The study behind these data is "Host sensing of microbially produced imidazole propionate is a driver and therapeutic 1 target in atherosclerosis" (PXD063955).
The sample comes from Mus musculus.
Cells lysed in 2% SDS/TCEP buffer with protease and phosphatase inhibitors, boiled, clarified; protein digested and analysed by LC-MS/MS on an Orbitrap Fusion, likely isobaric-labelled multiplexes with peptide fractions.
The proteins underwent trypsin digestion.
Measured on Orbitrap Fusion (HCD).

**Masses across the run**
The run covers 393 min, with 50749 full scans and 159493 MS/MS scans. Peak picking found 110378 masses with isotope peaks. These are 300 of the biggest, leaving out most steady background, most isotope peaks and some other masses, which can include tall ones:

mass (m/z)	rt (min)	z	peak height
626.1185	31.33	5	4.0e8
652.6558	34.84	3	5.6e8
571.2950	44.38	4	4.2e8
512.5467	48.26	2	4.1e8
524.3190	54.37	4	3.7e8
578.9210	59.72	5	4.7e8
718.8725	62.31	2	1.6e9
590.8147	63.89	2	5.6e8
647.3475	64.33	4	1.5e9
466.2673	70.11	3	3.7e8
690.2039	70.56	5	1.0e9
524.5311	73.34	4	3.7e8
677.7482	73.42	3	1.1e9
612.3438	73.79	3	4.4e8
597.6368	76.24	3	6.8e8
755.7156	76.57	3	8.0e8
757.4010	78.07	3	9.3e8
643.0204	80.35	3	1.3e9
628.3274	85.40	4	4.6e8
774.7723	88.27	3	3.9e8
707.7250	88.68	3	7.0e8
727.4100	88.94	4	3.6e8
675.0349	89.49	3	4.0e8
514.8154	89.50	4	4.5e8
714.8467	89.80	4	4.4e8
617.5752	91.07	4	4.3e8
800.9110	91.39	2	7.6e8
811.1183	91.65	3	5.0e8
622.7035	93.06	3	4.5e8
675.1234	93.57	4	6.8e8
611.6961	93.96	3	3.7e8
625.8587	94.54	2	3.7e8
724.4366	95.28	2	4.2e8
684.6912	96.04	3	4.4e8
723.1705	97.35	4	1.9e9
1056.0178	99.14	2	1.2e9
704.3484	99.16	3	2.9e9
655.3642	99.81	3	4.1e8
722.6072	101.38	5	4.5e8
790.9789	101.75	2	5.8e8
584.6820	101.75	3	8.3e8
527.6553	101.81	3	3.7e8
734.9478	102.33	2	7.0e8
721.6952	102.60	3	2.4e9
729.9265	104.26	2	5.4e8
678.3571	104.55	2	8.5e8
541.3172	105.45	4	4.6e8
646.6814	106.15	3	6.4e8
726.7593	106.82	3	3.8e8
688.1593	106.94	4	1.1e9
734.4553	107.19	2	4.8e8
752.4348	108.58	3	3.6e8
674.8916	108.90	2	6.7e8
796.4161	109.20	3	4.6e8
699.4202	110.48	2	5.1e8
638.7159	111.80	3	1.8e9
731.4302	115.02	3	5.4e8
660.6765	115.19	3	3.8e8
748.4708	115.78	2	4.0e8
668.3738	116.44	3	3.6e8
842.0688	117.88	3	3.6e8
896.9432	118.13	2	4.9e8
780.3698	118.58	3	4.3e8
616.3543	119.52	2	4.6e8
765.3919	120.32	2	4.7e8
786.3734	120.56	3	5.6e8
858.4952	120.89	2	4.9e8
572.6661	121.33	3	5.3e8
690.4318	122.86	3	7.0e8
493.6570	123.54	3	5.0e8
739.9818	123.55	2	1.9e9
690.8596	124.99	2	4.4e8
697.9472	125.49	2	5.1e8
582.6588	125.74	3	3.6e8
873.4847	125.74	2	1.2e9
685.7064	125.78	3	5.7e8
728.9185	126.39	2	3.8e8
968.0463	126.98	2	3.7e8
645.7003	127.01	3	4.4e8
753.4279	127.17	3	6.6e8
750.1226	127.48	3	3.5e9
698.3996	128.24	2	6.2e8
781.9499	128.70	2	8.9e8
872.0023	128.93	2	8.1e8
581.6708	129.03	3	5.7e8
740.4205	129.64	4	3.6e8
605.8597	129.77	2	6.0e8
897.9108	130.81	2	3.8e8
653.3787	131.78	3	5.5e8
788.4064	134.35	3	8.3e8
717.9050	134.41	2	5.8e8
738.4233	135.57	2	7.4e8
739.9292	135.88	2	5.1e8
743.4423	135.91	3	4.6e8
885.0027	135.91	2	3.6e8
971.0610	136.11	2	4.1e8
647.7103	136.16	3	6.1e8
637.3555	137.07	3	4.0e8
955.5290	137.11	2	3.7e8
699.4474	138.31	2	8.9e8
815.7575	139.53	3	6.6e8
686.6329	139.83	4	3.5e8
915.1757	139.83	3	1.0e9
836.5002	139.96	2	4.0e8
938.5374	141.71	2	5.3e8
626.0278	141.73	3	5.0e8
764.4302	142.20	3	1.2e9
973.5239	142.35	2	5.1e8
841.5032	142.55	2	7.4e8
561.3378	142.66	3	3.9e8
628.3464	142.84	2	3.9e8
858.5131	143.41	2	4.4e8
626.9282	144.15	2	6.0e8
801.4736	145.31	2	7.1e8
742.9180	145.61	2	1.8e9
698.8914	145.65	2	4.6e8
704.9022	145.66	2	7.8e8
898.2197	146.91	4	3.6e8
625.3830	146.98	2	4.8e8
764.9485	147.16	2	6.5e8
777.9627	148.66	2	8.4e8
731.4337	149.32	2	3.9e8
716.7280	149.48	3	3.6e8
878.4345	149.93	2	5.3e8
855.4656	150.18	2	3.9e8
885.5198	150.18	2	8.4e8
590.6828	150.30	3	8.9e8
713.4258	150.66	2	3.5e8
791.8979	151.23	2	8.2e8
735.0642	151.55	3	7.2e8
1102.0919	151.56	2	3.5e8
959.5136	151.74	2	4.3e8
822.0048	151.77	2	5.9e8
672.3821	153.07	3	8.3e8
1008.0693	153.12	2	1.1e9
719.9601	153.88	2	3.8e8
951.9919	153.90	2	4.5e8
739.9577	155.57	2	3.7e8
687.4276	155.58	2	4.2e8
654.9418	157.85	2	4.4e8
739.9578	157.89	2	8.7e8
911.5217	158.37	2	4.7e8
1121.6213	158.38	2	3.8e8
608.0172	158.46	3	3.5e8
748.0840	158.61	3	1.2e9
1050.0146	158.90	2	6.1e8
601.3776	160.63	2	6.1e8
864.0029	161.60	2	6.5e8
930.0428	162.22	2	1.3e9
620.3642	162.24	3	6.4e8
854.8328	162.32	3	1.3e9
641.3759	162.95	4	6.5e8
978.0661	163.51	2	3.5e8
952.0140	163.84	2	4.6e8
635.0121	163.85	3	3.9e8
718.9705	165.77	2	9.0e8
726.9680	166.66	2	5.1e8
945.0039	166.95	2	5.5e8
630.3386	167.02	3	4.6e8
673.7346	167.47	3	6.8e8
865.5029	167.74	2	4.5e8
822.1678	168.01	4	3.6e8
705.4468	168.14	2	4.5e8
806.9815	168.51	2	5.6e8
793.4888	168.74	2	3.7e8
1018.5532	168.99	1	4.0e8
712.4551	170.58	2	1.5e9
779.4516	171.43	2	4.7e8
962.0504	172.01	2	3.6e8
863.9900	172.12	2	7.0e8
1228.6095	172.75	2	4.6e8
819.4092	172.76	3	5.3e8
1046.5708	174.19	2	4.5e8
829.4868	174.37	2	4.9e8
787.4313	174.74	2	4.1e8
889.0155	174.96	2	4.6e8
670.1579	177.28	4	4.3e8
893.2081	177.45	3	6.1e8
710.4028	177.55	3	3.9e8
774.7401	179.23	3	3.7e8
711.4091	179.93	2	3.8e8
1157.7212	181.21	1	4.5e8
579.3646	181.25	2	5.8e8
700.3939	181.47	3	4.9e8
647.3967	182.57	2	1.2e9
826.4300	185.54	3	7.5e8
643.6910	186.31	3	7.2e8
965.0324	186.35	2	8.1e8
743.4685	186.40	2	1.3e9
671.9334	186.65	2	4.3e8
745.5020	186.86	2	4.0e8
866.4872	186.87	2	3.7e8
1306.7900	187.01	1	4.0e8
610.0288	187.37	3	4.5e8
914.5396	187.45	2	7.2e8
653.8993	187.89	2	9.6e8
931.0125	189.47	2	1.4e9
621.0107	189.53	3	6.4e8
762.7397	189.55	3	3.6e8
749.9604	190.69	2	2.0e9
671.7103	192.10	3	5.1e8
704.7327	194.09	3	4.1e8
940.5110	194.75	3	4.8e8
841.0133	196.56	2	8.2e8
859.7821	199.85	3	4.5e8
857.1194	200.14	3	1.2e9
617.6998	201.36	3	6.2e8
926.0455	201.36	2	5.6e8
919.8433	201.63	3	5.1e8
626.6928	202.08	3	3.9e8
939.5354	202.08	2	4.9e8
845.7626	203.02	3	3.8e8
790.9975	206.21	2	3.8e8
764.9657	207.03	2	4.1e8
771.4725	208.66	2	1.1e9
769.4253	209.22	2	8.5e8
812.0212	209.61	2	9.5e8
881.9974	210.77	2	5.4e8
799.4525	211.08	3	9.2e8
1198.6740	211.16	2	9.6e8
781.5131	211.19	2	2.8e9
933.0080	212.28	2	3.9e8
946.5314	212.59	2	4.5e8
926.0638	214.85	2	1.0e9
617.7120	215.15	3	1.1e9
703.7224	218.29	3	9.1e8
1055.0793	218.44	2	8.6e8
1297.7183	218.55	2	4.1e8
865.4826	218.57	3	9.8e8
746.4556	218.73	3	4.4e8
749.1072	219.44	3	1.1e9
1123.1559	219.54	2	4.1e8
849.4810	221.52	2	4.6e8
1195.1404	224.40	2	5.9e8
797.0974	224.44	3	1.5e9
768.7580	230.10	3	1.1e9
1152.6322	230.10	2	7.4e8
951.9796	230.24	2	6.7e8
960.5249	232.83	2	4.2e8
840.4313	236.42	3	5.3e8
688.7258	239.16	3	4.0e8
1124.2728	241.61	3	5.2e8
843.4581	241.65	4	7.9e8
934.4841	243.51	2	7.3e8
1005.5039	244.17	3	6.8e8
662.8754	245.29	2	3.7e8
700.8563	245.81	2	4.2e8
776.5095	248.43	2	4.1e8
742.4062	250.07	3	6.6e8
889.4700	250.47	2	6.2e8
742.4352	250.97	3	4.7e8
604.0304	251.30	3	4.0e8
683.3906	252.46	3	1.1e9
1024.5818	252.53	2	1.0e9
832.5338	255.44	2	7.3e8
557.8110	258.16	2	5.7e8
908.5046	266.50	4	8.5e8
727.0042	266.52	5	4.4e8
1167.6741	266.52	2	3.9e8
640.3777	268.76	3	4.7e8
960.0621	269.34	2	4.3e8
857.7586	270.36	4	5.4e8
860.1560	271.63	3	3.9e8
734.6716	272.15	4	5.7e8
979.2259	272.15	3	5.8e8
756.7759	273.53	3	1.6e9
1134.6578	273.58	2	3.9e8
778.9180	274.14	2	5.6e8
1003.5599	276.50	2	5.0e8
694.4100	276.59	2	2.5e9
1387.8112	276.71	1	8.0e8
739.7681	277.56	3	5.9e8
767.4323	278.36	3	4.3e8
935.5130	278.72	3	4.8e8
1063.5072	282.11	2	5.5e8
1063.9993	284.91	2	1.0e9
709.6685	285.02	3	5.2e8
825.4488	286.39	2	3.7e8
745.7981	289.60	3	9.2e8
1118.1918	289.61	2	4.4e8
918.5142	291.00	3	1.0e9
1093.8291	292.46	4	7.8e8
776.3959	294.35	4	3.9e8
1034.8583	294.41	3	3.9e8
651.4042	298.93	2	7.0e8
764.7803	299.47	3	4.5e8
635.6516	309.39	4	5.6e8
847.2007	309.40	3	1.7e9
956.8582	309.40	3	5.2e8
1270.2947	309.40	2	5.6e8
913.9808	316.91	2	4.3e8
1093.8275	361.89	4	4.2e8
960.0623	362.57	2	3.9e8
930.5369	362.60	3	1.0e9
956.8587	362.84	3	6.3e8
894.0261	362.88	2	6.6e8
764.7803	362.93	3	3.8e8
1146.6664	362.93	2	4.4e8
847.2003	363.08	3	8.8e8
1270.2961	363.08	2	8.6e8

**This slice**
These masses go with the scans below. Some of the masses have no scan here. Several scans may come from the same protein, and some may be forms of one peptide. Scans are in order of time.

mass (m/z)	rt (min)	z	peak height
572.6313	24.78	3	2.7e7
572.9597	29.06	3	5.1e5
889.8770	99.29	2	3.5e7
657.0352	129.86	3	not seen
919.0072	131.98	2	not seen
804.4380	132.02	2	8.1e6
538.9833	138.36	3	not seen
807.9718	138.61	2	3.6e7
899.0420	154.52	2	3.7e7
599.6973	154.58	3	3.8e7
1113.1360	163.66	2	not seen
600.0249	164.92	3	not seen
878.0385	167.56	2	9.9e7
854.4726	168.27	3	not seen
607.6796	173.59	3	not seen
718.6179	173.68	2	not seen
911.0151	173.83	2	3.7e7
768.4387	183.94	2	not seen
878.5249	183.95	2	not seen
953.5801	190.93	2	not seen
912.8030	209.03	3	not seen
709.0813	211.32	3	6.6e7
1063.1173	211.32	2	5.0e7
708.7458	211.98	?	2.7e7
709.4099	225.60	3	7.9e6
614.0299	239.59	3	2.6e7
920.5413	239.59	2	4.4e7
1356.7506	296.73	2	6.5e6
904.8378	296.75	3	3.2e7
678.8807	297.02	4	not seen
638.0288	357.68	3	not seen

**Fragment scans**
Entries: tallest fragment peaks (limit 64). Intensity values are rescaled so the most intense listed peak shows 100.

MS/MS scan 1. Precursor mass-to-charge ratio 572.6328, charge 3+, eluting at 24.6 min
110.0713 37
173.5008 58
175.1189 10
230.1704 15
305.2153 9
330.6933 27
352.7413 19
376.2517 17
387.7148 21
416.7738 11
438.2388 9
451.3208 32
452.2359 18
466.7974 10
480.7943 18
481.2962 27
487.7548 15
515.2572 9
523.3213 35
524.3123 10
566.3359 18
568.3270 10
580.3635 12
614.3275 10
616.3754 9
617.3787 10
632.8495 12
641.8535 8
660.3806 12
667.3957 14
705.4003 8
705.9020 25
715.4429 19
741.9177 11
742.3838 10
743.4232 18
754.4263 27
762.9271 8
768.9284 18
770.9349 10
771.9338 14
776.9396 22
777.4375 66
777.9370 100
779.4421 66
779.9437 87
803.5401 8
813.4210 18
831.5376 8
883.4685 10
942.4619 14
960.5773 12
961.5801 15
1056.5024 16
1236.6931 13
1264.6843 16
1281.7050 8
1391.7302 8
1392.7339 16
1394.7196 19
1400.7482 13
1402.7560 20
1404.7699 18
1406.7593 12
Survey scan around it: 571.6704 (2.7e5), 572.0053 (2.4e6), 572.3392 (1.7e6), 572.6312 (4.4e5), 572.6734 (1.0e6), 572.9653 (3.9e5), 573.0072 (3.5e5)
Peak assignments:
  110.0713 immonium H
  523.3213 b2
  330.6933 b3++
  387.7148 b4++
  1394.7196 b10-H2O
  452.2359 b5++
  813.4210 y7
  376.2517 b1
  1056.5024 y9
  487.7548 b6++
  942.4619 y8
  660.3806 b3
  614.3275 y5
  175.1189 y1
  742.3838 y6
  515.2572 y4
  305.2153 whole tag
Call: (tmtpro)-AFHNEAQVNPER
Reliability: firm
Apparently also in the isolation window: (tmtpro)-RATVVESSEK(tmtpro) (3+), giving y1 451.3208, y2 580.3635, y3 667.3957, y4 754.4263, b5 831.5376, y5 883.4685, b6 960.5773

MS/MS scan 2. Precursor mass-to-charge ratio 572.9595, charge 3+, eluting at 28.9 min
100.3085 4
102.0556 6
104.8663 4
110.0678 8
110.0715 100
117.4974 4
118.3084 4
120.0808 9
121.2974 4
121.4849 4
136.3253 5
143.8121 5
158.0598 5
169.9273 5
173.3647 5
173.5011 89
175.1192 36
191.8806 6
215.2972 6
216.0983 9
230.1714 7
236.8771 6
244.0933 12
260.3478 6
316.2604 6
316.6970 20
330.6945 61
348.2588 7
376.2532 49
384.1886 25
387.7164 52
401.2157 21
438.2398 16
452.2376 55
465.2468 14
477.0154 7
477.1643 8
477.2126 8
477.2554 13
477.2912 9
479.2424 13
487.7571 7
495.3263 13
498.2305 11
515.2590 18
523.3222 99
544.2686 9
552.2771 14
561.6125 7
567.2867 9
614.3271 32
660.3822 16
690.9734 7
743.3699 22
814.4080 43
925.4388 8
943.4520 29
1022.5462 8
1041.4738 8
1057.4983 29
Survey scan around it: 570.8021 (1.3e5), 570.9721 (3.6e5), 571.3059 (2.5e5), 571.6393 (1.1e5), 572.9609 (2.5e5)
Against scan 1, the neutral mass is about 0.98 Da heavier. The peaks in common include scan 1's b3, b3++, b4++, b5++, b6++, y1, y4 and y5. Moved by the same mass: scan 1's y6 to 743.3699, y7 to 814.4080, y8 to 943.4520, y9 to 1057.4983.
Peak assignments:
  110.0715 immonium H
  523.3222 b2
  330.6945 b3++
  452.2376 b5++
  387.7164 b4++
  376.2532 b1
  814.4080 y7
  175.1192 y1
  614.3271 y5
  943.4520 y8
  1057.4983 y9
  384.1886 y3-NH3
  743.3699 y6
  401.2157 y3
  515.2590 y4
  660.3822 b3
  552.2771 b7++
  479.2424 b6-NH3++
  495.3263 a2
  244.0933 int NE
  498.2305 y4-NH3
  567.2867 prec-NH3+++
  120.0808 immonium F
  216.0983 int NE-CO
  925.4388 y8-H2O
  487.7571 b6++
  348.2588 a1
  102.0556 immonium E
Call: (tmtpro)-AFHNEAQ(deam)VNPER
Reliability: firm

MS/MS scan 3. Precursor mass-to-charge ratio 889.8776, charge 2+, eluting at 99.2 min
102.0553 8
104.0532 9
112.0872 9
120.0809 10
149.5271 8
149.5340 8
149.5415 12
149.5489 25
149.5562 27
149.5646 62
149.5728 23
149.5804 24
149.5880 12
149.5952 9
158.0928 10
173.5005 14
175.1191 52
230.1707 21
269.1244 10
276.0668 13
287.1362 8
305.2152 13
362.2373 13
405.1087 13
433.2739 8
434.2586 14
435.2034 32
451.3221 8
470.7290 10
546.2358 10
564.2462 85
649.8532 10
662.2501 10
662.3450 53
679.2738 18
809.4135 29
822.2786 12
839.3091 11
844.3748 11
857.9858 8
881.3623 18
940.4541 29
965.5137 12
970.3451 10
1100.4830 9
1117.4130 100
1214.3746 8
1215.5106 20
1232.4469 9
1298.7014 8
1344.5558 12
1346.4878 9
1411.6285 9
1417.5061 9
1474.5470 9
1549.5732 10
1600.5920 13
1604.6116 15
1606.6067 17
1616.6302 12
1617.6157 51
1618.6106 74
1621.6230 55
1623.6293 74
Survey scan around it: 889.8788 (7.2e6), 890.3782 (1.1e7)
Peak assignments:
  1117.4130 y8
  564.2462 y4
  662.3450 b4
  175.1191 y1
  435.2034 y3
  940.4541 b6
  809.4135 b5
  1215.5106 b8
  679.2738 y5
  881.3623 prec-NH3++
  276.0668 int C(cam)D
  362.2373 b1
  405.1087 int C(cam)DE
  305.2152 whole tag
  822.2786 y6-NH3
  1344.5558 b9
  839.3091 y6
  158.0928 y1-NH3
  120.0809 immonium F
  546.2358 y4-H2O
  970.3451 y7
  662.2501 y5-NH3
  1100.4830 b7
  104.0532 immonium M
  112.0872 immonium R-NH3
  1232.4469 y9
  1346.4878 y10
  102.0553 immonium E
  287.1362 y2-NH3
  433.2739 b2
Call: (tmtpro)-GANDFMC(cam)DEMER
Reliability: firm

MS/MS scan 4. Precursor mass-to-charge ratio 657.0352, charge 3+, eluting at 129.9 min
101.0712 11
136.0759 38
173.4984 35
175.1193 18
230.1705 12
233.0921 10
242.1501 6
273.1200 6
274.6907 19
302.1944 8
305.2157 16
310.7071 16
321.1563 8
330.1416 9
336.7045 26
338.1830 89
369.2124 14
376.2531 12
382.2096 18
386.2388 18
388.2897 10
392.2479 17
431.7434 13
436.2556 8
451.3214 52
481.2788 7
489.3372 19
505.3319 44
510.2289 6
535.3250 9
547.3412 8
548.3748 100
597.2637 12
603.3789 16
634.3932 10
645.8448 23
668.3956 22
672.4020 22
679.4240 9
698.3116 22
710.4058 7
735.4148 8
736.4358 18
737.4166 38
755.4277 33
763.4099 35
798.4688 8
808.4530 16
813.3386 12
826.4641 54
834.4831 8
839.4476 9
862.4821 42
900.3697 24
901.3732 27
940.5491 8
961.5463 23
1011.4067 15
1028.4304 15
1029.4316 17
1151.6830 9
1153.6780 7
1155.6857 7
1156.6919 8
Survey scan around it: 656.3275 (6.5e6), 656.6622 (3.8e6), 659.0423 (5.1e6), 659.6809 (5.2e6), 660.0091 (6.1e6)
Peak assignments:
  548.3748 y2
  451.3214 y1
  862.4821 b5
  763.4099 b4
  961.5463 b6
  274.6907 y2++
  489.3372 b2
  736.4358 y4
  305.2157 whole tag
  603.3789 b3
  376.2531 b1
  101.0712 immonium Q
  330.1416 int GSQG
  834.4831 a5
  735.4148 a4
  273.1200 int GSQ
Call: (tmtpro)-ALNC(cam)VVGSQGMPK(tmtpro)
Reliability: firm

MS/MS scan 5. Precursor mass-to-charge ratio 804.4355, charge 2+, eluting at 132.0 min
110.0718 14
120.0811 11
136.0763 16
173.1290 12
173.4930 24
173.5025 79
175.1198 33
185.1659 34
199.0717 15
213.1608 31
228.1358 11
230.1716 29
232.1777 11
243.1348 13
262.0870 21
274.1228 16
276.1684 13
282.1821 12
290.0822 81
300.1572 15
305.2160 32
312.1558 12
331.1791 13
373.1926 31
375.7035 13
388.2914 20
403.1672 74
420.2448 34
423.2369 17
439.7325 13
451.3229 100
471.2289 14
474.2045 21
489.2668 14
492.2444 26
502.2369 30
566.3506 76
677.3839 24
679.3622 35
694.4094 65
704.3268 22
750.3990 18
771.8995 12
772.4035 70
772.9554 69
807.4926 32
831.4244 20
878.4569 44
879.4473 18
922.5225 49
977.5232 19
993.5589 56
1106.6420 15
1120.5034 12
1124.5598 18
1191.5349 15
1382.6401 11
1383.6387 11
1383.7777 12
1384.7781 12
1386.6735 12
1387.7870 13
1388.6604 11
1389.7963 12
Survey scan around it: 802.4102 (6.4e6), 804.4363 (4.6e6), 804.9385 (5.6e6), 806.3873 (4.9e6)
Peak assignments:
  451.3229 y1
  566.3506 y2
  403.1672 int LC(cam)E
  694.4094 y3
  993.5589 y6
  922.5225 y5
  185.1659 a2
  807.4926 y4
  305.2160 whole tag
  373.1926 b3
  213.1608 b2
  502.2369 b4
  677.3839 y3-NH3
  474.2045 int C(cam)ELA
  1106.6420 y7
  300.1572 int LAD
Call: VLC(cam)ELADLQDK(tmtpro)
Reliability: firm

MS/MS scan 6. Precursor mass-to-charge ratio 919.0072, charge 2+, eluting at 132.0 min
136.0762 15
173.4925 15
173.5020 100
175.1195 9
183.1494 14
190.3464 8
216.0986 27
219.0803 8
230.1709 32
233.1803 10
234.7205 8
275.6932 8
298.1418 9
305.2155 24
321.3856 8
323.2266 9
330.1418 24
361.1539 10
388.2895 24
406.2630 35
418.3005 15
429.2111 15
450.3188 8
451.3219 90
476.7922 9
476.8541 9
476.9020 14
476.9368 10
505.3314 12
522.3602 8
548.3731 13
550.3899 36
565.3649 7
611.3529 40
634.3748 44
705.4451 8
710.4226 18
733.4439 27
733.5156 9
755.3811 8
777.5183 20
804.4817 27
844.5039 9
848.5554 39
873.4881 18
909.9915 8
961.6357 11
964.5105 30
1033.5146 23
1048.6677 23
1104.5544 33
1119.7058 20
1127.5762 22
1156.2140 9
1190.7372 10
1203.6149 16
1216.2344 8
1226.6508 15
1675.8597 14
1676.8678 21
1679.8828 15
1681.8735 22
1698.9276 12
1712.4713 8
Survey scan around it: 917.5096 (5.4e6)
Peak assignments:
  451.3219 y1
  848.5554 y5
  550.3899 y2
  216.0986 b2
  305.2155 whole tag
  330.1418 b3
  1048.6677 y7
  1119.7058 y8
  777.5183 y4
  429.2111 b4
  961.6357 y6
  1190.7372 y9
  361.1539 int NVM(ox)
Call: SQNVM(ox)AAASIANIVK(tmtpro)
Reliability: firm

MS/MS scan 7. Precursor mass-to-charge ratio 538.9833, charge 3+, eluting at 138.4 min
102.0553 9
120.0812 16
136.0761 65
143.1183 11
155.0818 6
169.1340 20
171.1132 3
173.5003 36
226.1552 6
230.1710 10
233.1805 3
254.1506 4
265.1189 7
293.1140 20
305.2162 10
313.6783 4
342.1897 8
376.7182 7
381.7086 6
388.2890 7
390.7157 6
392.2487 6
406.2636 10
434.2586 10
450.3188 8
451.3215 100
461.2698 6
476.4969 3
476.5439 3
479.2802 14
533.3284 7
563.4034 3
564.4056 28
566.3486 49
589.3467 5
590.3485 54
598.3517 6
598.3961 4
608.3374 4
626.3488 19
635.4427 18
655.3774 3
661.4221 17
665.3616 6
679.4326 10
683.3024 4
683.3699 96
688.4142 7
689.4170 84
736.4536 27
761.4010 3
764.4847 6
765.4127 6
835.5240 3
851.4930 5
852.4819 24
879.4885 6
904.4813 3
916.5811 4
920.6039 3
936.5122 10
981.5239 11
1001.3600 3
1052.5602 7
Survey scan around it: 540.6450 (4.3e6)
Peak assignments:
  451.3215 y1
  683.3699 b4
  566.3486 y2
  736.4536 y4
  626.3488 b3
  661.4221 y3-H2O
  120.0812 immonium F
  479.2802 b2
  143.1183 int GL-CO
  936.5122 b7
  679.4326 y3
  305.2162 whole tag
  392.2487 b1
  665.3616 b4-H2O
  598.3517 a3
  155.0818 int GP
  461.2698 b2-H2O
  879.4885 b6
  851.4930 a6
  608.3374 b3-H2O
  254.1506 int GPV
  655.3774 a4
  171.1132 int GL
  835.5240 y5
Call: (tmtpro)-SSFGPVGLDK(tmtpro)
Reliability: firm
Apparently also in the isolation window: (tmtpro)-EVGVYEALK(tmtpro) (3+), giving b2 533.3284, y2 564.4056, b3 590.3485, y3 635.4427, b4 689.4170, y4 764.4847, b5 852.4819, b6 981.5239, b7 1052.5602

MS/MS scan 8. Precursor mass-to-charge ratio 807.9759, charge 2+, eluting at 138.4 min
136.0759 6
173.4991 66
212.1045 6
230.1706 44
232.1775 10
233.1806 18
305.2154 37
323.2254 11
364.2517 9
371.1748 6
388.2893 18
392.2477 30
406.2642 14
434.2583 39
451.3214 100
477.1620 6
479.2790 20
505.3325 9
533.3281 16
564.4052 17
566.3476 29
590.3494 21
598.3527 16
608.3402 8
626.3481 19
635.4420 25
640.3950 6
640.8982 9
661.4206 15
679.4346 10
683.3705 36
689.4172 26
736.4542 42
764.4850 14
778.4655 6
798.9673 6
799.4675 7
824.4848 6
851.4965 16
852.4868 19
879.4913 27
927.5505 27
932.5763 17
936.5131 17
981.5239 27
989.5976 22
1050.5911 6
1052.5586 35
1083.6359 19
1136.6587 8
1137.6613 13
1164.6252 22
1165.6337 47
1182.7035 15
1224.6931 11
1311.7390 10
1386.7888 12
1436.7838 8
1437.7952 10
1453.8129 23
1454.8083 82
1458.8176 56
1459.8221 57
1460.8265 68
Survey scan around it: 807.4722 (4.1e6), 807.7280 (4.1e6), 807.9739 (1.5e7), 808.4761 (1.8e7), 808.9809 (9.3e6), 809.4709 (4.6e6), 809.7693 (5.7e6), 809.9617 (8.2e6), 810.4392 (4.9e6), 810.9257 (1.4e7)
Same neutral mass as scan 7, in a different charge state and at about the same time. Recurring here: scan 7's b3, b4, b6, b7, y1, y2, y3 and y4.
Peak assignments:
  451.3214 y1
  736.4542 y4
  305.2154 whole tag
  683.3705 b4
  392.2477 b1
  566.3476 y2
  879.4913 b6
  989.5976 y7
  1164.6252 b9
  479.2790 b2
  626.3481 b3
  932.5763 y6
  936.5131 b7
  851.4965 a6
  598.3527 a3
  661.4206 y3-H2O
  679.4346 y3
  364.2517 a1
  608.3402 b3-H2O
  1136.6587 y8
  799.4675 prec-NH3++
  798.9673 prec-H2O++
Call: (tmtpro)-SSFGPVGLDK(tmtpro)
Reliability: good

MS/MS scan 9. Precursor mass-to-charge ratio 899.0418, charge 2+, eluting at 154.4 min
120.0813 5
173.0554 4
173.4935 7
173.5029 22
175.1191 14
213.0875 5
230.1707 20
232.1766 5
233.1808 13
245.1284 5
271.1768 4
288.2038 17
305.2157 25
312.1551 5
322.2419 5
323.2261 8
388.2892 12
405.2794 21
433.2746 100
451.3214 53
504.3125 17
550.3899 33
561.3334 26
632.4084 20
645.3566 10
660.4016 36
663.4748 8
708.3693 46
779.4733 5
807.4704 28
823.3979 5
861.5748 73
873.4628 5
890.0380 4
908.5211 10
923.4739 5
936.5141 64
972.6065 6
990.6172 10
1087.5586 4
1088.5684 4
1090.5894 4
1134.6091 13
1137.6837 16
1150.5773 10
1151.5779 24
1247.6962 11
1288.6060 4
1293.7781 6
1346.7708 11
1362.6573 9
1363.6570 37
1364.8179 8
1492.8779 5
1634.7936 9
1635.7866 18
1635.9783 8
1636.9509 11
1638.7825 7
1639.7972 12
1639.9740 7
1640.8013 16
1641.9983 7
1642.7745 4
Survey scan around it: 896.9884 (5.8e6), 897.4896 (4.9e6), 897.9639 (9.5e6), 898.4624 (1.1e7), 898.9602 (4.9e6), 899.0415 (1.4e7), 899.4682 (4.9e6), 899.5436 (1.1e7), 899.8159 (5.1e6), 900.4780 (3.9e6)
Peak assignments:
  433.2746 b1
  861.5748 y5
  936.5141 b6
  451.3214 y1
  660.4016 b4
  550.3899 y2
  807.4704 b5
  561.3334 b3
  305.2157 whole tag
  405.2794 a1
  632.4084 a4
  504.3125 b2
  1137.6837 y7
  1134.6091 b8
  1346.7708 b10
  1247.6962 b9
  990.6172 y6
  908.5211 a6
  1364.8179 y10
  663.4748 y3
  972.6065 y6-H2O
  1293.7781 y9
  120.0813 immonium F
  779.4733 a5
  890.0380 prec-H2O++
Call: (tmtpro)-QAGVFEPTIVK(tmtpro)
Reliability: firm
Apparently also in the isolation window: (tmtpro)-QPDVEVDGFSELR (2+), giving y1 175.1191, y2 288.2038, b3 645.3566, y6 708.3693, y7 823.3979, b5 873.4628, b7 1087.5586, y10 1150.5773, y12 1362.6573

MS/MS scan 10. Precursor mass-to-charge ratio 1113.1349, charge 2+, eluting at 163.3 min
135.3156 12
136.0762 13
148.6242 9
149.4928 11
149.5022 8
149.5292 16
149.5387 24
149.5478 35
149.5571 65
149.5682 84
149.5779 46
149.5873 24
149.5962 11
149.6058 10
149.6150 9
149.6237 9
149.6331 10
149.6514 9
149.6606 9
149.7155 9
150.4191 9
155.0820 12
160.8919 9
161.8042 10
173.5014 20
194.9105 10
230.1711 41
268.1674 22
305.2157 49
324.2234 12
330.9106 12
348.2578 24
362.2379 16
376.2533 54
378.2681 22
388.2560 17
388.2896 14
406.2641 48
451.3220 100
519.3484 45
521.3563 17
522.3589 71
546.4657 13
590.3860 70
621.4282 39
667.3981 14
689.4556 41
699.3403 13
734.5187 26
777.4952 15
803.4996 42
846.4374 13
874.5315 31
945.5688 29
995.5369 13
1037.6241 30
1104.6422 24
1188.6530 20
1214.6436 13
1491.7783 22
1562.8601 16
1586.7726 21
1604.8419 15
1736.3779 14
Peak assignments:
  451.3220 y1
  522.3589 y2
  590.3860 b3
  305.2157 whole tag
  406.2641 b1
  519.3484 b2
  803.4996 b5
  689.4556 b4
  621.4282 y3
  874.5315 b6
  1037.6241 y7
  945.5688 b7
  734.5187 y4
  378.2681 a1
  1491.7783 b12
  1188.6530 b9
  1604.8419 b13
Call: (tmtpro)-TLAVNAAQDSTDLVAK(tmtpro)
Reliability: firm

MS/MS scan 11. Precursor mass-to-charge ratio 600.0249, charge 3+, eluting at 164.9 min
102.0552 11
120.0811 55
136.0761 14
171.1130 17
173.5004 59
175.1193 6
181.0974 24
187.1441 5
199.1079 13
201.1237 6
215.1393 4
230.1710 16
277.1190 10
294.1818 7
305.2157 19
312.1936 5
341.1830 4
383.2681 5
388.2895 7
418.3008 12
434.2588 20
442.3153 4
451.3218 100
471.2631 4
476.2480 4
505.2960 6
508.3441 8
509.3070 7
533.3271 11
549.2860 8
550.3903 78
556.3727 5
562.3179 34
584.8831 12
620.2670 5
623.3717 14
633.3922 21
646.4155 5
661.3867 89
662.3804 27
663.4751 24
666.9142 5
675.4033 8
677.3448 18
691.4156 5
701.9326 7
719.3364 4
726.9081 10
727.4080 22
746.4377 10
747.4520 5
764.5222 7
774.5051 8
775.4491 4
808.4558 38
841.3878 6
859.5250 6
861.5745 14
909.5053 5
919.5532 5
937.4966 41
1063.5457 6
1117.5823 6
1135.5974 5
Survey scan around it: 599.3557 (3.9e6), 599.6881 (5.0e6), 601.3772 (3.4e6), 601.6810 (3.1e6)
Against scan 9, the neutral mass is about 0.98 Da heavier. The peaks in common include scan 9's y1, y2, y3 and y5. Moved by the same mass: that scan's b1 to 434.2588, b2 to 505.2960, b3 to 562.3179, b4 to 661.3867, b5 to 808.4558.
Peak assignments:
  451.3218 y1
  661.3867 b4
  550.3903 y2
  120.0811 immonium F
  937.4966 b6
  808.4558 b5
  562.3179 b3
  181.0974 int PT-H2O
  663.4751 y3
  633.3922 a4
  434.2588 b1
  305.2157 whole tag
  171.1130 int PT-CO
  861.5745 y5
  199.1079 int PT
  102.0552 immonium E
  277.1190 int FE
  294.1818 int PTI-H2O
  764.5222 y4
  1117.5823 b8-H2O
  505.2960 b2
  312.1936 int PTI
  1135.5974 b8
  909.5053 a6
  187.1441 int TI-CO
  215.1393 int TI
Call: (tmtpro)-Q(deam)AGVFEPTIVK(tmtpro)
Reliability: firm

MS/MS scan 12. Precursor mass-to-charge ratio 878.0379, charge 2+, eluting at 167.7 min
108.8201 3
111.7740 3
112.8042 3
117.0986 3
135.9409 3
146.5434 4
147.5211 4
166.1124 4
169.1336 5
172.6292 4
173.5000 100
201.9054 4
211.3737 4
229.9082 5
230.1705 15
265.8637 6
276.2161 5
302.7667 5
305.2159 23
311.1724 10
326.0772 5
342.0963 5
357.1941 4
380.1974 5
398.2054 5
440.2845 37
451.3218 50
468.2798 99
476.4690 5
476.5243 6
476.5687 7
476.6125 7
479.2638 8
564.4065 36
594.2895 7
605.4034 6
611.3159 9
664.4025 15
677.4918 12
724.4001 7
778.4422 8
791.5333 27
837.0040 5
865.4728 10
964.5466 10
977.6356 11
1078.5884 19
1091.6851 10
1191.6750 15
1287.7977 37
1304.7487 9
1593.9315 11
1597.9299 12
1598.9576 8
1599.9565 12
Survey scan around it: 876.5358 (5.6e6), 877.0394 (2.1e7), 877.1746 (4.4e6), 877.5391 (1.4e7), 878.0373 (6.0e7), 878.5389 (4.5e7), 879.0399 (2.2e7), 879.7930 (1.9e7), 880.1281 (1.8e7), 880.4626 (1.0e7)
Peak assignments:
  468.2798 b1
  451.3218 y1
  440.2845 a1
  1287.7977 y9
  564.4065 y2
  791.5333 y4
  305.2159 whole tag
  1078.5884 b7
  1191.6750 b8
  664.4025 b3
  677.4918 y3
  977.6356 y6
  964.5466 b6
  865.4728 b5
  1091.6851 y7
  311.1724 int PVN
  1304.7487 b9
  611.3159 int PVNSVN
  778.4422 b4
  398.2054 int PVNS
Call: (tmtpro)-YPVNSVNILK(tmtpro)
Reliability: firm

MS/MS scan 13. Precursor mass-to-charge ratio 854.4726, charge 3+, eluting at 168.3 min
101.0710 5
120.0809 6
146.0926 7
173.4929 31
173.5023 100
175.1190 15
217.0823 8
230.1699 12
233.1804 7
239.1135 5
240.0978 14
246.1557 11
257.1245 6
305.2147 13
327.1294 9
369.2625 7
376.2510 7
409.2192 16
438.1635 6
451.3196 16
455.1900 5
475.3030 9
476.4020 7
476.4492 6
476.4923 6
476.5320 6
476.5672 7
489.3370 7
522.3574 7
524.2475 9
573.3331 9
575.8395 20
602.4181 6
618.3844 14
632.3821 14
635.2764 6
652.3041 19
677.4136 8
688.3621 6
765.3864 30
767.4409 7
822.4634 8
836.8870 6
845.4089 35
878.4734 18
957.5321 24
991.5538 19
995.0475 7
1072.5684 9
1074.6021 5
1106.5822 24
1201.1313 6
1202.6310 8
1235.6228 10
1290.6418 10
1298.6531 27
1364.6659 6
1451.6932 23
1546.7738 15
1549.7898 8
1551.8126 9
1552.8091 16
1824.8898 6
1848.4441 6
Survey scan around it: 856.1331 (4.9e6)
Peak assignments:
  1298.6531 y12
  957.5321 y9
  575.8395 b5++
  175.1190 y1
  632.3821 b6++
  305.2147 whole tag
  246.1557 y2
  475.3030 b3++
  573.3331 y5
  1072.5684 y10
  369.2625 b1++
  995.0475 b13++
  1824.8898 y17
  688.3621 y6
Call: (tmtpro)-K(tmtpro)PDSNLPEDGLVDVVEAR
Reliability: firm

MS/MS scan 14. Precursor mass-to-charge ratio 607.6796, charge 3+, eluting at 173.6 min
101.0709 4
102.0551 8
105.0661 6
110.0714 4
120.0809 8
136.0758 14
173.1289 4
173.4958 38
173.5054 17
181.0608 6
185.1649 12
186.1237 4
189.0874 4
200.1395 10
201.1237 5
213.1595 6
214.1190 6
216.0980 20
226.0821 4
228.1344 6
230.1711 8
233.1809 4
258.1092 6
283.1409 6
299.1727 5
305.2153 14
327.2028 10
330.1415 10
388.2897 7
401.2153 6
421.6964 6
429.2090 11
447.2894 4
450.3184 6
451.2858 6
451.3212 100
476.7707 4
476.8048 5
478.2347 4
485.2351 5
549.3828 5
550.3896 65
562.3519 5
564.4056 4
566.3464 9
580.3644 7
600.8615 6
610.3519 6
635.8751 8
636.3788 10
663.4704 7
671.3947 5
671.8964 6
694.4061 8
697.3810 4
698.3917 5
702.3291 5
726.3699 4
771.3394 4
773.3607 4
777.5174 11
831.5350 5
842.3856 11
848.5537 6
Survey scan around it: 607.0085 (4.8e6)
Compared with scan 6, this peptide measures about 15.98 Da lighter. The peaks in common include that scan's b2, b3, b4, y1, y2, y4 and y5.
Peak assignments:
  451.3212 y1
  550.3896 y2
  216.0980 b2
  305.2153 whole tag
  185.1649 int IV-CO
  777.5174 y4
  842.3856 b9-H2O
  429.2090 b4
  200.1395 int NI-CO
  330.1415 b3
  327.2028 int NIV
  663.4704 y3
  213.1595 int IV
  401.2153 a4
  848.5537 y5
  228.1344 int NI
  214.1190 int NV
  299.1727 int IAN
  831.5350 y5-NH3
  201.1237 int SI
  702.3291 b7
  773.3607 b8
  186.1237 int NV-CO
  173.1289 int SI-CO
  101.0709 immonium Q
Call: SQNVMAAASIANIVK(tmtpro)
Reliability: firm

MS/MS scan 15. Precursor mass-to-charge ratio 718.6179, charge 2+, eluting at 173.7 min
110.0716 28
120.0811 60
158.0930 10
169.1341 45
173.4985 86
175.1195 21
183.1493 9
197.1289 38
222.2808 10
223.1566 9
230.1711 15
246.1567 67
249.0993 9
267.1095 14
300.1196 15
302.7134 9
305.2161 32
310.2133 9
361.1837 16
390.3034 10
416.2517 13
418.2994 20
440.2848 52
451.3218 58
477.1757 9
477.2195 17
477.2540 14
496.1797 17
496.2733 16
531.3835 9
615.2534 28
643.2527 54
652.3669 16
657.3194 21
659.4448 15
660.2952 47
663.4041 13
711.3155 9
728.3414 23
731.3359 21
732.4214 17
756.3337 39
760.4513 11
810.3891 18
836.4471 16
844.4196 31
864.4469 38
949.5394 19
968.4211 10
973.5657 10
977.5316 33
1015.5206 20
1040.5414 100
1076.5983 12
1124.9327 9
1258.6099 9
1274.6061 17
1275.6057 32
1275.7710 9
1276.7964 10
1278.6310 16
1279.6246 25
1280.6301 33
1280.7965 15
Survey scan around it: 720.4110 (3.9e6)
Peak assignments: none made
Call: unknown

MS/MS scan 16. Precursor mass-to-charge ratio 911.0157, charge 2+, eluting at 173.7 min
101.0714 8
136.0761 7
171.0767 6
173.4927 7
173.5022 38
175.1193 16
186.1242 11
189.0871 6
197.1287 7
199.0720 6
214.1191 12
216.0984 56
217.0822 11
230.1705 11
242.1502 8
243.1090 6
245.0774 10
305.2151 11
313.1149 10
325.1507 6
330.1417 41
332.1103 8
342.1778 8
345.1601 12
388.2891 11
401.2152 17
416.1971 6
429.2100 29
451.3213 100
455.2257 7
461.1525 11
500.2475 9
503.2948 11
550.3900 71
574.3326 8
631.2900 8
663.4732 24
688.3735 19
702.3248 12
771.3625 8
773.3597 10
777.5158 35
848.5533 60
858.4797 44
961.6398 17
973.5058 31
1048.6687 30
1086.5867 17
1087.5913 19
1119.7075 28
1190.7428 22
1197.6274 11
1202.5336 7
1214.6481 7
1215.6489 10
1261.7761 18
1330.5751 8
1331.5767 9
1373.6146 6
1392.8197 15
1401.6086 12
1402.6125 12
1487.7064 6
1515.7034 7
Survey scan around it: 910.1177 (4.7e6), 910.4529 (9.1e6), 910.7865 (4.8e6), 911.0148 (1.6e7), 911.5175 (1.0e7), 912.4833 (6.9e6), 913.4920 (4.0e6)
Same neutral mass as scan 14, in a different charge state and at about the same time. The peaks in common include that scan's b4, b7, b8, y1, y2, y3, y4 and y5.
Peak assignments:
  451.3213 y1
  550.3900 y2
  848.5533 y5
  216.0984 b2
  330.1417 b3
  777.5158 y4
  1048.6687 y7
  429.2100 b4
  1119.7075 y8
  663.4732 y3
  1190.7428 y9
  1261.7761 y10
  961.6398 y6
  401.2152 a4
  1392.8197 y11
  214.1191 int NV
  345.1601 int NVM
  702.3248 b7
  186.1242 int NV-CO
  305.2151 whole tag
  313.1149 b3-NH3
  773.3597 b8
  342.1778 int QNV
  631.2900 b6
  101.0714 immonium Q
  199.0720 b2-NH3
  243.1090 int QN
  416.1971 int NVMA
Call: SQNVMAAASIANIVK(tmtpro)
Reliability: firm

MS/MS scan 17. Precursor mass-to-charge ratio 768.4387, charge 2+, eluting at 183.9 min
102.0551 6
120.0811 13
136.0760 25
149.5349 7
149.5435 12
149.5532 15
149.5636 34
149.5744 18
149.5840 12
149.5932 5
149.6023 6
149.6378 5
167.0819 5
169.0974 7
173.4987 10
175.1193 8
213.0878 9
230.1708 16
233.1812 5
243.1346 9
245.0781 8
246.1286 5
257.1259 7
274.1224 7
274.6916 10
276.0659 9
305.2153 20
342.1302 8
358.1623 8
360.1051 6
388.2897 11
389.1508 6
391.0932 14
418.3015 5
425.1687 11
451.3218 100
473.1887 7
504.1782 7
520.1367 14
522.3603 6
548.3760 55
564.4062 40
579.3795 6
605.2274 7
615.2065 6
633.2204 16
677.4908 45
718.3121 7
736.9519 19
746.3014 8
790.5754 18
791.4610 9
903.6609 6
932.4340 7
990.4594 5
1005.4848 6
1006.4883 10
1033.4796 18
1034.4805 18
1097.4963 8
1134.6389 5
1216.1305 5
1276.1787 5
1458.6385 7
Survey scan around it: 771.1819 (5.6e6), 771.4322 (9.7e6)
Peak assignments:
  451.3218 y1
  677.4908 y3
  564.4062 y2
  305.2153 whole tag
  790.5754 y4
  633.2204 b5
  520.1367 int C(cam)DDE
  391.0932 int C(cam)DD
  746.3014 b6
  358.1623 int DEL
  473.1887 int DDEL
  605.2274 a5
  274.1224 b2
  504.1782 b4
  718.3121 a6
  903.6609 y5
  615.2065 b5-H2O
  360.1051 int DDE
  102.0551 immonium E
  389.1508 b3
  246.1286 a2
Call: IC(cam)DDELILIK(tmtpro)
Reliability: firm

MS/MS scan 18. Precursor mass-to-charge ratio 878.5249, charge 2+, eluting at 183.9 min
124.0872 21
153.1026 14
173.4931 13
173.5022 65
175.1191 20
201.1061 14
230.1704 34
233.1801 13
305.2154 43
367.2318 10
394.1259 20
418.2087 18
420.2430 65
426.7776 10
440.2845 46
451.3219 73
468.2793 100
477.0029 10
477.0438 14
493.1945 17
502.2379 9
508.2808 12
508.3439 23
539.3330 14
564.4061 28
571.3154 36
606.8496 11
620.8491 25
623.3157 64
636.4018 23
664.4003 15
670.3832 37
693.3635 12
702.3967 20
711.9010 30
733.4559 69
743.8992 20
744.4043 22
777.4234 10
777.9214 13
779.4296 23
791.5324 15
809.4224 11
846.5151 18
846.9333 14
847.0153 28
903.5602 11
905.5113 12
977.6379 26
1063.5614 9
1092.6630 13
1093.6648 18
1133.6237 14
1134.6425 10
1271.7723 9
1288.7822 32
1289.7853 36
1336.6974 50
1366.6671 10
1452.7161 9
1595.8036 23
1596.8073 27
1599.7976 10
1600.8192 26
Against scan 12, the neutral mass is about 0.97 Da heavier. The peaks in common include that scan's b1, b3, y1, y2, y4 and y6. Moved by the same mass: that scan's b4 to 779.4296, y7 to 1092.6630, y9 to 1288.7822.
Peak assignments:
  468.2793 b1
  451.3219 y1
  440.2845 a1
  305.2154 whole tag
  1289.7853 y9 M+1
  1288.7822 y9
  564.4061 y2
  977.6379 y6
  636.4018 a3
  779.4296 b4
  1093.6648 y7 M+1
  664.4003 b3
  791.5324 y4
  1092.6630 y7
Call: (tmtpro)-YPVN(deam)SVNILK(tmtpro)
Reliability: firm

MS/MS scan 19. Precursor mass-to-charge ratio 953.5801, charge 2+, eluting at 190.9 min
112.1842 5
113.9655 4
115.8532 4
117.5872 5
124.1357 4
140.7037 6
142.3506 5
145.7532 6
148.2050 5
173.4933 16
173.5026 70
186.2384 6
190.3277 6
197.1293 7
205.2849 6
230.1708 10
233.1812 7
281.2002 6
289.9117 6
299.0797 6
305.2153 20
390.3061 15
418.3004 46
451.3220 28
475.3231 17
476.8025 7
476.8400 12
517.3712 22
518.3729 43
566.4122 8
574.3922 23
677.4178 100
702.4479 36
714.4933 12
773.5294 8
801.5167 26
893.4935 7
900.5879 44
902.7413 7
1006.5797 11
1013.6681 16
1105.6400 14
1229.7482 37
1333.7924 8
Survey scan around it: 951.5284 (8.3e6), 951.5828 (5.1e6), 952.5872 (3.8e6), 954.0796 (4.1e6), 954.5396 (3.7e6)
Peak assignments:
  677.4178 y3
  418.3004 b1
  900.5879 b6
  1229.7482 b9
  702.4479 b4
  451.3220 y1
  801.5167 b5
  574.3922 b3
  305.2153 whole tag
  475.3231 b2
  1013.6681 b7
  390.3061 a1
  1105.6400 y7
  1006.5797 y6
  773.5294 a5
  893.4935 y5
Call: (tmtpro)-LGVQVVITDPEK(tmtpro)
Reliability: firm

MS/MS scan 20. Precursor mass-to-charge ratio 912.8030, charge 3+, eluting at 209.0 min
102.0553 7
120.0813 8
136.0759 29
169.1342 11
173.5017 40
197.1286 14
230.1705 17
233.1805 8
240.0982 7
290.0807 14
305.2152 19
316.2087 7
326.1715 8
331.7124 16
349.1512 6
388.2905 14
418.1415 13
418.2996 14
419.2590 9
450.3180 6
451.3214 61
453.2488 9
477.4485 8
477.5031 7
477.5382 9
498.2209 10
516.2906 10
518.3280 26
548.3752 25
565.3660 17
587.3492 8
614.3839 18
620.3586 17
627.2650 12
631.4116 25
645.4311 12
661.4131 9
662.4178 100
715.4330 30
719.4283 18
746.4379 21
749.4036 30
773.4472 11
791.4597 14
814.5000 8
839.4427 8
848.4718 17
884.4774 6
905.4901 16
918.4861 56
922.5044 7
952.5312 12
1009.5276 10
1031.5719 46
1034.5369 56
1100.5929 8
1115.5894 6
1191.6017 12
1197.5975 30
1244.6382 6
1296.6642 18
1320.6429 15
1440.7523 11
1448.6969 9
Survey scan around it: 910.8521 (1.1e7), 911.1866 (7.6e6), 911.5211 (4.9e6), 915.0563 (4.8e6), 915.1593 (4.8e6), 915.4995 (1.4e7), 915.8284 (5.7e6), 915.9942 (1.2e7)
Peak assignments:
  451.3214 y1
  1034.5369 b7
  1197.5975 b8
  715.4330 y3
  136.0759 immonium Y
  305.2152 whole tag
  1296.6642 b9
  614.3839 y2
  719.4283 b4
  620.3586 b3
  848.4718 b5
  905.4901 b6
  418.2996 b1
  627.2650 int PVEGDE
  1440.7523 y10
  498.2209 int PVEGD
  326.1715 int PVE
  814.5000 y4
  102.0553 immonium E
  1115.5894 y7
  1244.6382 y8
Call: (tmtpro)-ISDVEGEYVPVEGDEVTYK(tmtpro)
Reliability: firm

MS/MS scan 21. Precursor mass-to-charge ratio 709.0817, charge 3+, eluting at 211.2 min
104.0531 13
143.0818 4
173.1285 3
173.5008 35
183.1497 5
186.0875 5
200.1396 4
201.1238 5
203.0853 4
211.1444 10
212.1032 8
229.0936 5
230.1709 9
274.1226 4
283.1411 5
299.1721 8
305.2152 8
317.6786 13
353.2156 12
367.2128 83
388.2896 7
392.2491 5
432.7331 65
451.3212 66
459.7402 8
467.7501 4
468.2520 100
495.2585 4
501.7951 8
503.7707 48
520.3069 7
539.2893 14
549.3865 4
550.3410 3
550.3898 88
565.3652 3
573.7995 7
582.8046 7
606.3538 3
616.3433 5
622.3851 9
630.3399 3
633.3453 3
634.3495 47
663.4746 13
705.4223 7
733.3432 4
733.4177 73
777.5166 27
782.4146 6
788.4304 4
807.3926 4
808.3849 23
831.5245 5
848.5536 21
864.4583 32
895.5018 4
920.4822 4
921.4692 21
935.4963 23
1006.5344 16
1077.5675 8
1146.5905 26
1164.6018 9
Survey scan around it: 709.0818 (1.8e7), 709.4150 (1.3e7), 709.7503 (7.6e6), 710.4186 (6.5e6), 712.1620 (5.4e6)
Compared with scan 14, this peptide measures about 304.21 Da heavier. Recurring here: scan 14's y1, y2, y3, y4 and y5. Shifted by that mass: that scan's b2 to 520.3069, b3 to 634.3495, b4 to 733.4177, b7 to 1006.5344, b8 to 1077.5675.
Peak assignments:
  550.3898 y2
  733.4177 b4
  451.3212 y1
  634.3495 b3
  864.4583 b5
  777.5166 y4
  1146.5905 b9-H2O
  935.4963 b6
  848.5536 y5
  1006.5344 b7
  104.0531 immonium M
  663.4746 y3
  1164.6018 b9
  622.3851 y10-H2O++
  1077.5675 b8
  299.1721 int IAN
  305.2152 whole tag
  520.3069 b2
  705.4223 a4
  186.0875 int AN
  831.5245 y5-NH3
  616.3433 b3-H2O
  392.2491 b1
  201.1238 int SI
  143.0818 int AA
  274.1226 int MAA
  203.0853 int MA
  606.3538 a3
  173.1285 int SI-CO
Call: (tmtpro)-SQNVMAAASIANIVK(tmtpro)
Reliability: firm

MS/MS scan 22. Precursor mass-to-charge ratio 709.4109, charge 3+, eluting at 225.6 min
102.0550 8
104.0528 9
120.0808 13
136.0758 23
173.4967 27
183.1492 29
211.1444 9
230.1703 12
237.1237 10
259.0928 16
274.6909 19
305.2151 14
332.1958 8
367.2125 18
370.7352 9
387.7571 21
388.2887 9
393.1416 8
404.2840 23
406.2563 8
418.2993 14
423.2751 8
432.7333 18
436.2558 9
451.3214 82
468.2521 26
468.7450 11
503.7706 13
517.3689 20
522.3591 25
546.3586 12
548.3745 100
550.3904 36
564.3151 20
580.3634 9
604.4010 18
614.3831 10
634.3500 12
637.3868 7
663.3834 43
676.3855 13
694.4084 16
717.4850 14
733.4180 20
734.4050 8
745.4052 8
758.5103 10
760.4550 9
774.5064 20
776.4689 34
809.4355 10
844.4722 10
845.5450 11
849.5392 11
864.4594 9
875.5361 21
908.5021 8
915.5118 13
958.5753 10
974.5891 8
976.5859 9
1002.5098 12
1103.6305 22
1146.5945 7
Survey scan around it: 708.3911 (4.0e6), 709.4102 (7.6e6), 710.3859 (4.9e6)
Relative to scan 21, the neutral mass is about 0.99 Da heavier. Shared peaks include scan 21's b3, b4, b5, y1 and y2. Moved by the same mass: that scan's y5 to 849.5392.
Peak assignments:
  451.3214 y1
  550.3904 y2
  733.4180 b4
  305.2151 whole tag
  634.3500 b3
  849.5392 y5
  864.4594 b5
  104.0528 immonium M
  1146.5945 b9-H2O
Call: (tmtpro)-SQNVMAAASIAN(deam)IVK(tmtpro)
Reliability: fair

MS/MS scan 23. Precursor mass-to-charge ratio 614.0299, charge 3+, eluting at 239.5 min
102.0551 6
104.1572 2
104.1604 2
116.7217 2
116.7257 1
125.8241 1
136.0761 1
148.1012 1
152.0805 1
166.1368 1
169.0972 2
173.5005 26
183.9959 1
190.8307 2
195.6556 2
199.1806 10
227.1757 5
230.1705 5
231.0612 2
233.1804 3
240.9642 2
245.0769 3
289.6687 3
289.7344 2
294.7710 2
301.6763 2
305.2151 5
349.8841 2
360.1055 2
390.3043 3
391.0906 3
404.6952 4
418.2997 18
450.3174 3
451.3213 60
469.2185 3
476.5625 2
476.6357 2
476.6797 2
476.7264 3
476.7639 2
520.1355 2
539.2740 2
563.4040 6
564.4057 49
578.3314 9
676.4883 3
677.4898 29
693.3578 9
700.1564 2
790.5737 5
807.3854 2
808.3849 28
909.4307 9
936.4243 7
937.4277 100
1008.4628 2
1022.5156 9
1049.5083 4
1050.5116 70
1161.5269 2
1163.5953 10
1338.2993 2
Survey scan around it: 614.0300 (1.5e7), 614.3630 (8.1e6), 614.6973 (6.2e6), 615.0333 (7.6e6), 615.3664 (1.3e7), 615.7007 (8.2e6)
Relative to scan 17, the neutral mass is about 304.21 Da heavier. The peaks in common include that scan's y1, y2, y3 and y4. Moved by the same mass: scan 17's b2 to 578.3314, b3 to 693.3578, b4 to 808.3849, b5 to 937.4277, b6 to 1050.5116.
Peak assignments:
  937.4277 b5
  1050.5116 b6
  451.3213 y1
  564.4057 y2
  677.4898 y3
  808.3849 b4
  418.2997 b1
  1163.5953 b7
  199.1806 int LI-CO
  909.4307 a5
  693.3578 b3
  1022.5156 a6
  578.3314 b2
  102.0551 immonium E
  227.1757 int LI
  790.5737 y4
  305.2151 whole tag
  391.0906 int C(cam)DD
  390.3043 a1
  245.0769 int DE
  360.1055 int DDE
  520.1355 int C(cam)DDE
  231.0612 int DD
Call: (tmtpro)-IC(cam)DDELILIK(tmtpro)
Reliability: firm

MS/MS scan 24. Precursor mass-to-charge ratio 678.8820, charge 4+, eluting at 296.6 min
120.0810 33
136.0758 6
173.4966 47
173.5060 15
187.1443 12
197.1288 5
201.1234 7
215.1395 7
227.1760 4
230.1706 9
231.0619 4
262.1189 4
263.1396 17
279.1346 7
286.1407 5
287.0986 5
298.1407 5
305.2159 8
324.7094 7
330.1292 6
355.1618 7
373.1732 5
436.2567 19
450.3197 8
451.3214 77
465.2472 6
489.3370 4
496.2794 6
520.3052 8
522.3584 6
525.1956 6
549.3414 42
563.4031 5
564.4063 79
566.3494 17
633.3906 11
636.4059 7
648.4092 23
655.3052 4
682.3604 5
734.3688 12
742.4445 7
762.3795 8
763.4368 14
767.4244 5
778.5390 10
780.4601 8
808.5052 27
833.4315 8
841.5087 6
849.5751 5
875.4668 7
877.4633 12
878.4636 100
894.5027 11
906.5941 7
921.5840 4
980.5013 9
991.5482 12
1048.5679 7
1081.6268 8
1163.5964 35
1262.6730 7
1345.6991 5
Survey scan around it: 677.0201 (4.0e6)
Peak assignments:
  878.4636 b5
  564.4063 y2
  451.3214 y1
  549.3414 b2
  1163.5964 b8
  648.4092 b3
  436.2567 b1
  763.4368 b4
  187.1443 int TI-CO
  991.5482 b6
  778.5390 y4
  305.2159 whole tag
  215.1395 int TI
  1048.5679 b7
  906.5941 y6
  1262.6730 b9
  201.1234 int VT
  330.1292 int VDD
  849.5751 y5
  373.1732 int GDVT
  1345.6991 b10-H2O
  286.1407 int DIG
  287.0986 int NDG
  197.1288 int TI-H2O
  231.0619 int DD
  227.1760 int IL
Call: (tmtpro)-MLVDDIGDVTITNDGATILK(tmtpro)
Reliability: firm

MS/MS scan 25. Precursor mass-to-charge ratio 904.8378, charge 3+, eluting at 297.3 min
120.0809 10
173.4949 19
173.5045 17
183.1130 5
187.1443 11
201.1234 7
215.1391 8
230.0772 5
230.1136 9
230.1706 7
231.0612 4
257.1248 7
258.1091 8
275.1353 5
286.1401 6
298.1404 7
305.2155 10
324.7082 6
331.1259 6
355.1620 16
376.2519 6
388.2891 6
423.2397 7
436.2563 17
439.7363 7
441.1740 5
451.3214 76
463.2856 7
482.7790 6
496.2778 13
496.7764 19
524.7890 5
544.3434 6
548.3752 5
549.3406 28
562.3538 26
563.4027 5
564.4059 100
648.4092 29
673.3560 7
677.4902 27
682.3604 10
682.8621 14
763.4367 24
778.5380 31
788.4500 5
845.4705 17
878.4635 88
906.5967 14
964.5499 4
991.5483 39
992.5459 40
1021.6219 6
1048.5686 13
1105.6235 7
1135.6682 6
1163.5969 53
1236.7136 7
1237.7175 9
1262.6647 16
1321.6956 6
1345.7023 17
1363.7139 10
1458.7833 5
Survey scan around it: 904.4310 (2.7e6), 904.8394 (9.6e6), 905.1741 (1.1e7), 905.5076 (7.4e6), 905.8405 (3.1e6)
The same neutral mass as scan 24, at another charge. The peaks in common include that scan's b6, b7, b8, b9, y1, y2, y4 and y6.
Peak assignments:
  564.4059 y2
  878.4635 b5
  451.3214 y1
  1163.5969 b8
  992.5459 b6 M+1
  991.5483 b6
  778.5380 y4
  648.4092 b3
  549.3406 b2
  677.4902 y3
  763.4367 b4
  1345.7023 b10-H2O
  436.2563 b1
  1262.6647 b9
  906.5967 y6
  1048.5686 b7
  187.1443 int TI-CO
  305.2155 whole tag
  1363.7139 b10
  230.1136 int GAT
  1237.7175 y9 M+1
  215.1391 int TI
  201.1234 int VT
  1236.7136 y9
  331.1259 int TND
  1021.6219 y7
  286.1401 int DIG
  1135.6682 y8
  1458.7833 b11-H2O
  183.1130 int VT-H2O
  230.0772 int ND
  231.0612 int DD
Call: (tmtpro)-MLVDDIGDVTITNDGATILK(tmtpro)
Reliability: firm

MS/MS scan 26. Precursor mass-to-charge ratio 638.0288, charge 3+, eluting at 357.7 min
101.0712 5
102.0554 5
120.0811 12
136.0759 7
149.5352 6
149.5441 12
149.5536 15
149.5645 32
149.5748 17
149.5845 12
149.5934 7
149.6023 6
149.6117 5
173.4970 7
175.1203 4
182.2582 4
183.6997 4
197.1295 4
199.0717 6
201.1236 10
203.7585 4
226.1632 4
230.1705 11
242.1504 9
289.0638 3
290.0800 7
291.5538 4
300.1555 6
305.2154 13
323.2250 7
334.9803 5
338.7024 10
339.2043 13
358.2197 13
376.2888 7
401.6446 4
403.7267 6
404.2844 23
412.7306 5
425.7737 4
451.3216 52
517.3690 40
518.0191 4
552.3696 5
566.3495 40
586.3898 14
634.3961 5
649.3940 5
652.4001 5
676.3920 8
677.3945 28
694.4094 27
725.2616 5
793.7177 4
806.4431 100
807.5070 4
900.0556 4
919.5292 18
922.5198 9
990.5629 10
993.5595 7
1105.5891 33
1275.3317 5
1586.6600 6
Relative to scan 5, the neutral mass is about 304.21 Da heavier. Recurring here: scan 5's y1, y2, y3, y5 and y6. Shifted by that mass: that scan's b2 to 517.3690, b3 to 677.3945, b4 to 806.4431.
Peak assignments:
  806.4431 b4
  451.3216 y1
  566.3495 y2
  517.3690 b2
  1105.5891 b7
  677.3945 b3
  694.4094 y3
  404.2844 b1
  919.5292 b5
  305.2154 whole tag
  338.7024 y3-H2O++
  990.5629 b6
  922.5198 y5
  242.1504 int LQ
  676.3920 y3-H2O
  376.2888 a1
  290.0800 int C(cam)E
  993.5595 y6
  300.1555 int LAD
  101.0712 immonium Q
  102.0554 immonium E
  226.1632 y1++
Call: (tmtpro)-VLC(cam)ELADLQDK(tmtpro)
Reliability: firm

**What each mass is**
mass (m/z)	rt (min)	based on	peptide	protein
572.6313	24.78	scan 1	(tmtpro)-AFHNEAQVNPER	Tcp1
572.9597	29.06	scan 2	(tmtpro)-AFHNEAQ(deam)VNPER	Tcp1
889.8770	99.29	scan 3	(tmtpro)-GANDFMC(cam)DEMER	Tcp1
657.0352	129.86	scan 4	(tmtpro)-ALNC(cam)VVGSQGMPK(tmtpro)	Tcp1
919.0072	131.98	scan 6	SQNVM(ox)AAASIANIVK(tmtpro)	Tcp1
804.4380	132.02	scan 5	VLC(cam)ELADLQDK(tmtpro)	Tcp1
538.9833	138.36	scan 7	(tmtpro)-SSFGPVGLDK(tmtpro)	Tcp1
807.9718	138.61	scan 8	(tmtpro)-SSFGPVGLDK(tmtpro)	Tcp1
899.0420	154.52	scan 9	(tmtpro)-QAGVFEPTIVK(tmtpro)	Tcp1
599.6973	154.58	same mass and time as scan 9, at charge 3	(tmtpro)-QAGVFEPTIVK(tmtpro)	Tcp1
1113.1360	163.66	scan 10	(tmtpro)-TLAVNAAQDSTDLVAK(tmtpro)	Tcp1
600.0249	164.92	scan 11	(tmtpro)-Q(deam)AGVFEPTIVK(tmtpro)	Tcp1
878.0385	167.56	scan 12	(tmtpro)-YPVNSVNILK(tmtpro)	Tcp1
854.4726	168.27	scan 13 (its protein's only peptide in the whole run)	(tmtpro)-K(tmtpro)PDSNLPEDGLVDVVEAR	UPF0489 protein C5orf22 homolog (Q8BGC1) (rests on one peptide)
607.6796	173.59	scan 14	SQNVMAAASIANIVK(tmtpro)	Tcp1
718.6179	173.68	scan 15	unknown	-
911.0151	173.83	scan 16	SQNVMAAASIANIVK(tmtpro)	Tcp1
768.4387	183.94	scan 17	IC(cam)DDELILIK(tmtpro)	Tcp1
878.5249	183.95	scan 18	(tmtpro)-YPVN(deam)SVNILK(tmtpro)	Tcp1
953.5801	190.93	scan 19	(tmtpro)-LGVQVVITDPEK(tmtpro)	Tcp1
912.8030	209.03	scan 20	(tmtpro)-ISDVEGEYVPVEGDEVTYK(tmtpro)	Carhsp1
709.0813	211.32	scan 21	(tmtpro)-SQNVMAAASIANIVK(tmtpro)	Tcp1
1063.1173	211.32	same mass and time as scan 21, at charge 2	(tmtpro)-SQNVMAAASIANIVK(tmtpro)	Tcp1
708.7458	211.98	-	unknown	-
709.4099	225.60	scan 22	(tmtpro)-SQNVMAAASIAN(deam)IVK(tmtpro) (uncertain)	Tcp1, if the peptide is right
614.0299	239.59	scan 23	(tmtpro)-IC(cam)DDELILIK(tmtpro)	Tcp1
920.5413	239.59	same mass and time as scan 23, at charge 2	(tmtpro)-IC(cam)DDELILIK(tmtpro)	Tcp1
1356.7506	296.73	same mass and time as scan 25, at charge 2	(tmtpro)-MLVDDIGDVTITNDGATILK(tmtpro)	Tcp1
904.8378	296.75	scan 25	(tmtpro)-MLVDDIGDVTITNDGATILK(tmtpro)	Tcp1
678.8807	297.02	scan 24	(tmtpro)-MLVDDIGDVTITNDGATILK(tmtpro)	Tcp1
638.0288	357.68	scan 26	(tmtpro)-VLC(cam)ELADLQDK(tmtpro)	Tcp1

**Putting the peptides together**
- Scans 1, 2, 3, 4, 5, 6, 7, 8, 9, 10, 11, 12, 14, 16, 17, 18, 19, 21, 23, 24, 25 and 26: 12 peptides of T-complex protein 1 subunit alpha (Tcp1, P11983). These scans cover residues 19-63, 74-84, 190-199, 215-227, 248-259, 356-365, 379-390, 451-466, 469-480 and 500-510 of its 556 residues. Scan 22 may belong here too.